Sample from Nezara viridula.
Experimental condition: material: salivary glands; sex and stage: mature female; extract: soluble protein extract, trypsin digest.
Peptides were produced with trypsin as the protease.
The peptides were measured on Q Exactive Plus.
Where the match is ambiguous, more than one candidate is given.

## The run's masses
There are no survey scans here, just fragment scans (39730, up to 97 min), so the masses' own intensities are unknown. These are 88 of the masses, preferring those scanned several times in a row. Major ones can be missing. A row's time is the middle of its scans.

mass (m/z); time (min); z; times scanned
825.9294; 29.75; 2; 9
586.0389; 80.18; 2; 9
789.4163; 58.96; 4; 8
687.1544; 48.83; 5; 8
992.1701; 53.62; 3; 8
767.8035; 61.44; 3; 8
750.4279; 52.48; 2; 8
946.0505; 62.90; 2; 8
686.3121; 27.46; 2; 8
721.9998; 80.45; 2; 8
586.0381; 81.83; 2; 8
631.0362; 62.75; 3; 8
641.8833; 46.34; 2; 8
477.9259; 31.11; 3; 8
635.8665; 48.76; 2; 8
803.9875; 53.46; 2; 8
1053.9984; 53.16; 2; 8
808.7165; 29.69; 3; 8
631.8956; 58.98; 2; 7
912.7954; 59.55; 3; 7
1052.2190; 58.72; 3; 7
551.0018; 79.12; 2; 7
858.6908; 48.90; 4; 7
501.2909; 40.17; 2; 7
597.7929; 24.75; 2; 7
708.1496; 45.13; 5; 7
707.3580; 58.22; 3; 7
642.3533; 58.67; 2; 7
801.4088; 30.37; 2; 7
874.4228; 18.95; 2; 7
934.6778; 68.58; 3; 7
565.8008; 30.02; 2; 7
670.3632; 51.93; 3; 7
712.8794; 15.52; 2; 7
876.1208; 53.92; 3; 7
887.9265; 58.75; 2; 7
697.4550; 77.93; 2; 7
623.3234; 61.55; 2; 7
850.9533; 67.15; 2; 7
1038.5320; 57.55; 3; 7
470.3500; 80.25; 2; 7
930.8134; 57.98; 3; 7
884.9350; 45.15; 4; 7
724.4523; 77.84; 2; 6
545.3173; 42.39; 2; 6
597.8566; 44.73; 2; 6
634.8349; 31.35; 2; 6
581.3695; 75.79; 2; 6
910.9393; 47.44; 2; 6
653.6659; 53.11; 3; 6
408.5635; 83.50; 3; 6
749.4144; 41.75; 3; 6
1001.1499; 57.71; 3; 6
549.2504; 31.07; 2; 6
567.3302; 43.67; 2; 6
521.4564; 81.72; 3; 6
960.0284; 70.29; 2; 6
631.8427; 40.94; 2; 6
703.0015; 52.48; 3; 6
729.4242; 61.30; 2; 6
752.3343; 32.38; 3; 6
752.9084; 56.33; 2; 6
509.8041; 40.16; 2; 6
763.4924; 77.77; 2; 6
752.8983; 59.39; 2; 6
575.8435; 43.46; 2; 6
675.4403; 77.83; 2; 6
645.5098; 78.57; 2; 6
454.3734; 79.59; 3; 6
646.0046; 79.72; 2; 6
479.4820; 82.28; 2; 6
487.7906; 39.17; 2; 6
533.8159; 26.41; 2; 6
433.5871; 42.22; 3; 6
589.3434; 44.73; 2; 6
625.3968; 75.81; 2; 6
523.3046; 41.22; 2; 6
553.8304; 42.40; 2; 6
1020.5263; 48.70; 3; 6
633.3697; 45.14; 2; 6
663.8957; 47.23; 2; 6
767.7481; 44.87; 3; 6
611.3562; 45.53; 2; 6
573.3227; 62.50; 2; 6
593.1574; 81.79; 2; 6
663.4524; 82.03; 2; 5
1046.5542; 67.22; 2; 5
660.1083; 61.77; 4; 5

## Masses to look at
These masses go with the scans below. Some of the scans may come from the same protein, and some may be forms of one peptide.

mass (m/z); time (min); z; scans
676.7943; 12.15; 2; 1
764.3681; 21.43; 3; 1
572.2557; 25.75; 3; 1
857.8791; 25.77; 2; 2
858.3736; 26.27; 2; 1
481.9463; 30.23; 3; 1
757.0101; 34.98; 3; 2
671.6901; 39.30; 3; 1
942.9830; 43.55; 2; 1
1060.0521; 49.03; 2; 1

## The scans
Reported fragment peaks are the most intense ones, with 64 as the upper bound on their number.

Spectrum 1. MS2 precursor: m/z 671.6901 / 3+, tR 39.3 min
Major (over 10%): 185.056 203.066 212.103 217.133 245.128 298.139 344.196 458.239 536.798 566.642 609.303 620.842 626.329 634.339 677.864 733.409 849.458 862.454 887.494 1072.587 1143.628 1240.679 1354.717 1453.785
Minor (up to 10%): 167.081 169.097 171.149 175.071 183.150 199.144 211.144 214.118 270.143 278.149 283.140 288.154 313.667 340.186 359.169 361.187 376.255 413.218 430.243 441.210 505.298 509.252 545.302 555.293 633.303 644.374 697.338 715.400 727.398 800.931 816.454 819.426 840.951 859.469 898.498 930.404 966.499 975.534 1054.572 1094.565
Candidates, best first: {"DSIPFVNPAPIEVEETKK": 0.99}
Matched peaks:
  376.255 y3+
  505.298 y4+
  634.339 y5+
  733.409 y6+
  862.454 y7+
  975.534 y8+
  1072.587 y9+
  536.798 y9++
  1143.628 y10+
  1240.679 y11+
  620.842 y11++
  1354.717 y12+
  677.864 y12++
  1453.785 y13+
  727.398 y13++
  800.931 y14++
  849.458 y15++
  566.642 y15+++
  203.066 b2+
  715.400 y6-H2O+
  1054.572 y9-H2O+
  840.951 y15-NH3++
  185.056 b2-H2O+
  298.139 b3-H2O+
  175.071 a2+
  288.154 a3+
  169.097 int. PA
  183.150 int. IP-CO
  211.144 int. IP
  212.103 int. NP
  214.118 int. VN
  217.133 int. PF-CO
  245.128 int. PF
  283.140 int. NPA
  340.186 int. PIE
  344.196 int. PFV
  361.187 int. FVN
  458.239 int. PFVN
  555.293 int. PFVNP
  626.329 int. PFVNPA
  697.338 int. PIEVEE

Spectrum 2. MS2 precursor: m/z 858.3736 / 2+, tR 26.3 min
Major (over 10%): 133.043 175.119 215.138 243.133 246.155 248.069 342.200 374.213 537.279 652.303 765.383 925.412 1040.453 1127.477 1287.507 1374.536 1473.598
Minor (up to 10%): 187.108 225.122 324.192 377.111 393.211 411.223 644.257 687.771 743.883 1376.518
Candidates, best first: {"ELVSC(+57.02)SN(+0.98)C(+57.02)LDYQAR": 0.99}
Matched peaks:
  175.119 y1+
  246.155 y2+
  374.213 y3+
  537.279 y4+
  652.303 y5+
  765.383 y6+
  925.412 y7+
  1040.453 y8+
  1127.477 y9+
  1287.507 y10+
  644.257 y10++
  1374.536 y11+
  687.771 y11++
  1473.598 y12+
  243.133 b2+
  342.200 b3+
  225.122 b2-H2O+
  324.192 b3-H2O+
  411.223 b4-H2O+
  215.138 a2+
  187.108 int. VS
  248.069 int. SC(+57.02)
  133.043 C(cam) immonium

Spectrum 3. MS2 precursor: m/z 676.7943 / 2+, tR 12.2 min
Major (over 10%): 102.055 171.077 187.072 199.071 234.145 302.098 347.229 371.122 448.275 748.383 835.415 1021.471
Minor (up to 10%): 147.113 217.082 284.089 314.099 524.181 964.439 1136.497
Candidates, best first: {"ESDGESGNETISK": 0.99}
Matched peaks:
  147.113 y1+
  234.145 y2+
  347.229 y3+
  448.275 y4+
  748.383 y7+
  835.415 y8+
  1021.471 y10+
  1136.497 y11+
  217.082 b2+
  199.071 b2-H2O+
  314.099 b3-H2O+
  371.122 b4-H2O+
  102.055 a1+
  187.072 int. GE
  284.089 int. DGE-H2O
  302.098 int. DGE

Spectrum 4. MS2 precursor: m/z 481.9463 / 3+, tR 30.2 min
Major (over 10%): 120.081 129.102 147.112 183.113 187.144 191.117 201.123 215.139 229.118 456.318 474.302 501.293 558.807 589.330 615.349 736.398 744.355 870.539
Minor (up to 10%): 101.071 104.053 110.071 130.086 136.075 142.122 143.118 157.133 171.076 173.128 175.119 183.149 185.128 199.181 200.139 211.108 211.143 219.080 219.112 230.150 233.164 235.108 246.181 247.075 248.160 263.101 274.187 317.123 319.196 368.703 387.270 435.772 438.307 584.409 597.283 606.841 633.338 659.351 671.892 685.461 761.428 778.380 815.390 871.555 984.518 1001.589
Candidates, best first: {"TLLDMGQTKPIVK": 0.99}
Matched peaks:
  147.112 y1+
  246.181 y2+
  456.318 y4+
  584.409 y5+
  685.461 y6+
  870.539 y8+
  435.772 y8++
  501.293 y9++
  558.807 y10++
  615.349 y11++
  671.892 y12++
  215.139 b2+
  129.102 y1-H2O+
  130.086 y1-NH3+
  438.307 y4-H2O+
  606.841 y11-NH3++
  187.144 a2+
  183.149 int. PI-CO
  211.143 int. PI
  219.080 int. DM-CO
  230.150 int. TK
  247.075 int. DM
  101.071 Q immonium
  104.053 M immonium
Looks chimeric with: EVFDSIVR, charge 2, m/z 482.76; its peaks: y1+ 175.119, b2+ 229.118, y2+ 274.187, y3+ 387.270, y4+ 474.302, y5+ 589.330, y6+ 736.398

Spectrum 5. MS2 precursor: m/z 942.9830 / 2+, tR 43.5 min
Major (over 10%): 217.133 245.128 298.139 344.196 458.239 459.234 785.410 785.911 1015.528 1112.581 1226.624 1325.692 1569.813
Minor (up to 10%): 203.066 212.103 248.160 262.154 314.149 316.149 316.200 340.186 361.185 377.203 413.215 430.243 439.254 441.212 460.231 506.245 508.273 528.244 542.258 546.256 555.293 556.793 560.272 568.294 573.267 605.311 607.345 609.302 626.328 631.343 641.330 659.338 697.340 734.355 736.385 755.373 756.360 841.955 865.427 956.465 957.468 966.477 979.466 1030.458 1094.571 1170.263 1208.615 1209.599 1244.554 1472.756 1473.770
Against scan 1, the neutral mass is about 128.10 Da lighter. Shared peaks include that scan's b2+. Shifted by that mass: scan 1's y3+ to 248.160 (y2+ here), y4+ to 377.203 (y3+ here), y5+ to 506.245 (y4+ here), y6+ to 605.311 (y5+ here), y7+ to 734.355 (y6+ here).
Candidates, best first: {"DSIPFVNPAPIEVEETK": 0.99}
Matched peaks:
  248.160 y2+
  377.203 y3+
  506.245 y4+
  605.311 y5+
  734.355 y6+
  1015.528 y9+
  508.273 y9++
  1112.581 y10+
  556.793 y10++
  1226.624 y11+
  1325.692 y12+
  1472.756 y13+
  1569.813 y14+
  785.410 y14++
  841.955 y15++
  203.066 b2+
  316.149 b3+
  560.272 b5+
  659.338 b6+
  1094.571 y10-H2O+
  1208.615 y11-H2O+
  1209.599 y11-NH3+
  298.139 b3-H2O+
  542.258 b5-H2O+
  641.330 b6-H2O+
  755.373 b7-H2O+
  756.360 b7-NH3+
  631.343 a6+
  212.103 int. NP
  217.133 int. PF-CO
  245.128 int. PF
  340.186 int. PIE
  344.196 int. PFV
  361.185 int. FVN
  439.254 int. PIEV
  458.239 int. PFVN
  555.293 int. PFVNP
  568.294 int. PIEVE
  607.345 int. PAPIEV
  626.328 int. PFVNPA
  697.340 int. PIEVEE
  785.911 y14++ 13C
  1473.770 y13+ 13C

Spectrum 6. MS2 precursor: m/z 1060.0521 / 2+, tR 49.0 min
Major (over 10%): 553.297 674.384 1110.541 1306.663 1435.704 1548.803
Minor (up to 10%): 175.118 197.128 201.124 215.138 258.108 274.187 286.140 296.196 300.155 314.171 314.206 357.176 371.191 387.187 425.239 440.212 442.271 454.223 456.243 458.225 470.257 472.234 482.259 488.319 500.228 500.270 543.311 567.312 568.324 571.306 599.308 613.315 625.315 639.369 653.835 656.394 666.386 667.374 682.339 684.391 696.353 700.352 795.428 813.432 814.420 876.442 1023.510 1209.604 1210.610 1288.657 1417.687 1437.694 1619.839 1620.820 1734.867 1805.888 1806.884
Candidates, best first: {"LTVADALEPVSFSDGETIVR": 0.99}
Matched peaks:
  175.118 y1+
  274.187 y2+
  488.319 y4+
  674.384 y6+
  876.442 y8+
  1023.510 y9+
  1110.541 y10+
  1209.604 y11+
  1306.663 y12+
  653.835 y12++
  1435.704 y13+
  1619.839 y15+
  1805.888 y17+
  215.138 b2+
  314.206 b3+
  500.270 b5+
  571.306 b6+
  684.391 b7+
  813.432 b8+
  1288.657 y12-H2O+
  1417.687 y13-H2O+
  197.128 b2-H2O+
  296.196 b3-H2O+
  482.259 b5-H2O+
  553.297 b6-H2O+
  666.386 b7-H2O+
  795.428 b8-H2O+
  543.311 a6+
  656.394 a7+
  201.124 int. TV
  258.108 int. ADA
  286.140 int. VAD
  300.155 int. DAL
  314.171 int. ALE
  357.176 int. VADA
  371.191 int. ADAL
  387.187 int. TVAD
  1210.610 y11+ 13C

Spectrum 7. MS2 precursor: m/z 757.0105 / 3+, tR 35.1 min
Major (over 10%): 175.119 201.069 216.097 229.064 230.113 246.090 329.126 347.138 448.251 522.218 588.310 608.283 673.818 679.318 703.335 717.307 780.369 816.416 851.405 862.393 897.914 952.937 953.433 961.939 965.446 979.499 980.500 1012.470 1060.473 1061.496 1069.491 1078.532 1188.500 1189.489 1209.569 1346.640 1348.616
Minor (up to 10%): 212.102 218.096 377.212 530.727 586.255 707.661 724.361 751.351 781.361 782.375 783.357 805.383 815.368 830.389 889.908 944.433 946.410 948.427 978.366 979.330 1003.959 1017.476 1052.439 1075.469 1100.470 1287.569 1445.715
Candidates, best first: {"MNTQADYVHMLNATAC(+57.02)ATTR": 0.99}
Matched peaks:
  175.119 y1+
  377.212 y3+
  448.251 y4+
  608.283 y5+
  679.318 y6+
  780.369 y7+
  851.405 y8+
  965.446 y9+
  1078.532 y10+
  1209.569 y11+
  1346.640 y12+
  673.818 y12++
  1445.715 y13+
  862.393 y15++
  897.914 y16++
  961.939 y17++
  1012.470 y18++
  1069.491 y19++
  246.090 b2+
  347.138 b3+
  530.727 b9++
  948.427 y9-NH3+
  1061.496 y10-NH3+
  952.937 y17-H2O++
  953.433 y17-NH3++
  1003.959 y18-NH3++
  229.064 b2-NH3+
  329.126 b3-H2O+
  522.218 b9-NH3++
  218.096 a2+
  212.102 int. TQ-H2O
  216.097 int. NT
  230.113 int. TQ

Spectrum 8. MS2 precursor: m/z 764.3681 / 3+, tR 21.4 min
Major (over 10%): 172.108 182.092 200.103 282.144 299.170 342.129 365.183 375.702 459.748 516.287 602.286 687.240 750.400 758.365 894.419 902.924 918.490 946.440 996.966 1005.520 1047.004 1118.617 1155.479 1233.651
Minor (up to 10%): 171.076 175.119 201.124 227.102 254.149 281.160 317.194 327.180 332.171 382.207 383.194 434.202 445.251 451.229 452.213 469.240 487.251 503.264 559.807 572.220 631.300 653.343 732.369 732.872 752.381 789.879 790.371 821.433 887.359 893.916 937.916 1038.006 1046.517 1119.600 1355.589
Candidates, best first: {"QAVTSPEDTEDLSPAPHAQAAR": 0.99}
Matched peaks:
  175.119 y1+
  317.194 y3+
  445.251 y4+
  516.287 y5+
  653.343 y6+
  327.180 y6++
  750.400 y7+
  375.702 y7++
  821.433 y8+
  918.490 y9+
  459.748 y9++
  1005.520 y10+
  503.264 y10++
  1118.617 y11+
  559.807 y11++
  732.369 y14++
  789.879 y15++
  902.924 y17++
  946.440 y18++
  996.966 y19++
  200.103 b2+
  299.170 b3+
  487.251 b5+
  451.229 y9-NH3++
  893.916 y17-H2O++
  894.419 y17-NH3++
  937.916 y18-NH3++
  182.092 b2-H2O+
  281.160 b3-H2O+
  282.144 b3-NH3+
  382.207 b4-H2O+
  383.194 b4-NH3+
  469.240 b5-H2O+
  1155.479 b11-H2O+
  1355.589 b13-H2O+
  172.108 a2+
  758.365 parent-H2O+++
  201.124 int. VT
  227.102 int. PE
  342.129 int. PED
  572.220 int. PEDTE
  732.872 y14++ 13C

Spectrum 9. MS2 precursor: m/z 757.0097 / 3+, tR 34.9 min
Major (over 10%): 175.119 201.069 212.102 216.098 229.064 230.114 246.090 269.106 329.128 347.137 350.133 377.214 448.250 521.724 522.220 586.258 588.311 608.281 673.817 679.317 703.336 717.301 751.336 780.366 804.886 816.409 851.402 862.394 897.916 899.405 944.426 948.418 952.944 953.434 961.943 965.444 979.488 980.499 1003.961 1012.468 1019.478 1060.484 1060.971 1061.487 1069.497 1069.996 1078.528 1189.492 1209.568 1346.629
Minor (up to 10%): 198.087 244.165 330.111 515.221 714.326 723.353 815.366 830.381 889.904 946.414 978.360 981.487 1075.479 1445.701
The same precursor as scan 7 and at about the same time. Shared peaks include that scan's y12+, y12++, y13+, y15++, y16++, y17++, y18++ and y19++.
Candidates, best first: {"MNTQADYVHMLNATAC(+57.02)ATTR": 0.99}
Matched peaks:
  175.119 y1+
  377.214 y3+
  448.250 y4+
  608.281 y5+
  679.317 y6+
  780.366 y7+
  851.402 y8+
  965.444 y9+
  1078.528 y10+
  1209.568 y11+
  1346.629 y12+
  673.817 y12++
  1445.701 y13+
  723.353 y13++
  804.886 y14++
  862.394 y15++
  897.916 y16++
  961.943 y17++
  1012.468 y18++
  1069.497 y19++
  246.090 b2+
  347.137 b3+
  948.418 y9-NH3+
  952.944 y17-H2O++
  953.434 y17-NH3++
  1003.961 y18-NH3++
  1060.484 y19-H2O++
  1060.971 y19-NH3++
  229.064 b2-NH3+
  329.128 b3-H2O+
  330.111 b3-NH3+
  521.724 b9-H2O++
  522.220 b9-NH3++
  751.336 parent-NH3+++
  198.087 int. NT-H2O
  212.102 int. TQ-H2O
  216.098 int. NT
  230.114 int. TQ
  269.106 int. HM
  350.133 int. ADY
  515.221 int. DYVH
  1069.996 y19++ 13C

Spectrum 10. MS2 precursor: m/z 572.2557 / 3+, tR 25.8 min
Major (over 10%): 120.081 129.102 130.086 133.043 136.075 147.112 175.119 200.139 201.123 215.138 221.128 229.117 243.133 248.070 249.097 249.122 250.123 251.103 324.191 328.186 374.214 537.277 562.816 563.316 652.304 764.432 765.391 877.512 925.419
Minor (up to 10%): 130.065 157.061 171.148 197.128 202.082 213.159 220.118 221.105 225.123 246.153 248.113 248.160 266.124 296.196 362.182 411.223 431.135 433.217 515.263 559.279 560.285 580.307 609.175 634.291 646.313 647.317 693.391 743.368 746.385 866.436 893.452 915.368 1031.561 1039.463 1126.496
Against scan 2, this peptide measures about 0.99 Da lighter. The peaks in common include scan 2's b2+, y1+, y2+, y3+, y4+, y5+, y6+ and y7+. Shifted by that mass: scan 2's y8+ to 1039.463, y9+ to 1126.496.
Candidates, best first: {"ELVSC(+57.02)SNC(+57.02)LDYQAR": 0.99}
Matched peaks:
  175.119 y1+
  246.153 y2+
  374.214 y3+
  537.277 y4+
  652.304 y5+
  765.391 y6+
  925.419 y7+
  1039.463 y8+
  1126.496 y9+
  243.133 b2+
  634.291 y5-H2O+
  225.123 b2-H2O+
  324.191 b3-H2O+
  411.223 b4-H2O+
  215.138 a2+
  133.043 C(cam) immonium
  136.075 Y immonium

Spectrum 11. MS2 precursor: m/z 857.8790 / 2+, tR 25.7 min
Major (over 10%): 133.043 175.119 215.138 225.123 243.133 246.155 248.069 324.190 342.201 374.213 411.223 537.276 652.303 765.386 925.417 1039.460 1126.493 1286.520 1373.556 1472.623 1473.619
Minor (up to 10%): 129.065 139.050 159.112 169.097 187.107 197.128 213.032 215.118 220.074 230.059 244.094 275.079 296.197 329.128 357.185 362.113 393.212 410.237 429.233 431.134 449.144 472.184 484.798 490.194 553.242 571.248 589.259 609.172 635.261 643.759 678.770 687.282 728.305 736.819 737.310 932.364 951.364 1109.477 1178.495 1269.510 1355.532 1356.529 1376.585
The same neutral mass as scan 10, in a different charge state and at about the same time. The peaks in common include scan 10's y2+, y3+, y4+, y5+, y6+, y7+, y8+ and y9+.
Candidates, best first: {"ELVSC(+57.02)SNC(+57.02)LDYQAR": 0.99}
Matched peaks:
  175.119 y1+
  246.155 y2+
  374.213 y3+
  537.276 y4+
  652.303 y5+
  765.386 y6+
  925.417 y7+
  1039.460 y8+
  1126.493 y9+
  1286.520 y10+
  643.759 y10++
  1373.556 y11+
  687.282 y11++
  1472.623 y12+
  736.819 y12++
  243.133 b2+
  342.201 b3+
  429.233 b4+
  589.259 b5+
  357.185 y3-NH3+
  1355.532 y11-H2O+
  1356.529 y11-NH3+
  678.770 y11-NH3++
  728.305 y12-NH3++
  225.123 b2-H2O+
  324.190 b3-H2O+
  411.223 b4-H2O+
  571.248 b5-H2O+
  932.364 b8-H2O+
  215.138 a2+
  159.112 int. VS-CO
  169.097 int. VS-H2O
  187.107 int. VS
  220.074 int. SC(+57.02)-CO
  230.059 int. SC(+57.02)-H2O
  248.069 int. SC(+57.02)
  275.079 int. NC(+57.02)
  362.113 int. C(+57.02)SN
  449.144 int. SC(+57.02)SN
  133.043 C(cam) immonium
  1473.619 y12+ 13C

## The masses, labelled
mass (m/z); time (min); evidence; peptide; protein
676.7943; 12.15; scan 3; ESDGESGNETISK; SWI/SNF complex subunit SMARCC2 (A0A9P0H021)
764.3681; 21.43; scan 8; QAVTSPEDTEDLSPAPHAQAAR; Cyclic nucleotide-binding domain-containing protein (A0A9P0HCN4)
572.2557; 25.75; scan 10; ELVSC(+57.02)SNC(+57.02)LDYQAR; serine--tRNA ligase (A0A9P0HH46)
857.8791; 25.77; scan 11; ELVSC(+57.02)SNC(+57.02)LDYQAR; serine--tRNA ligase (A0A9P0HH46)
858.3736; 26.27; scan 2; ELVSC(+57.02)SN(+0.98)C(+57.02)LDYQAR; serine--tRNA ligase (A0A9P0HH46)
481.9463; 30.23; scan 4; TLLDMGQTKPIVK; SWI/SNF complex subunit SMARCC2 (A0A9P0H021)
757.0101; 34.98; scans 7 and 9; MNTQADYVHMLNATAC(+57.02)ATTR; serine--tRNA ligase (A0A9P0HH46)
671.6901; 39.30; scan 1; DSIPFVNPAPIEVEETKK; serine--tRNA ligase (A0A9P0HH46)
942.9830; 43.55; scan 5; DSIPFVNPAPIEVEETK; serine--tRNA ligase (A0A9P0HH46)
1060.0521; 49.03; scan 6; LTVADALEPVSFSDGETIVR; Cyclic nucleotide-binding domain-containing protein (A0A9P0HCN4)

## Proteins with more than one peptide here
- Scans 1, 2, 5, 7, 9, 10 and 11: 4 peptides of serine--tRNA ligase (NEZAVI_LOCUS10648, A0A9P0HH46). These scans cover residues 469-482, 494-513 and 544-561 of its 578 residues.
- Scans 3 and 4: 2 peptides of SWI/SNF complex subunit SMARCC2 (NEZAVI_LOCUS1128, A0A9P0H021). These scans cover residues 548-560 and 752-764 of its 934 residues.
- Scans 6 and 8: 2 peptides of Cyclic nucleotide-binding domain-containing protein (NEZAVI_LOCUS8986, A0A9P0HCN4). These scans cover residues 71-92 and 262-281 of its 378 residues.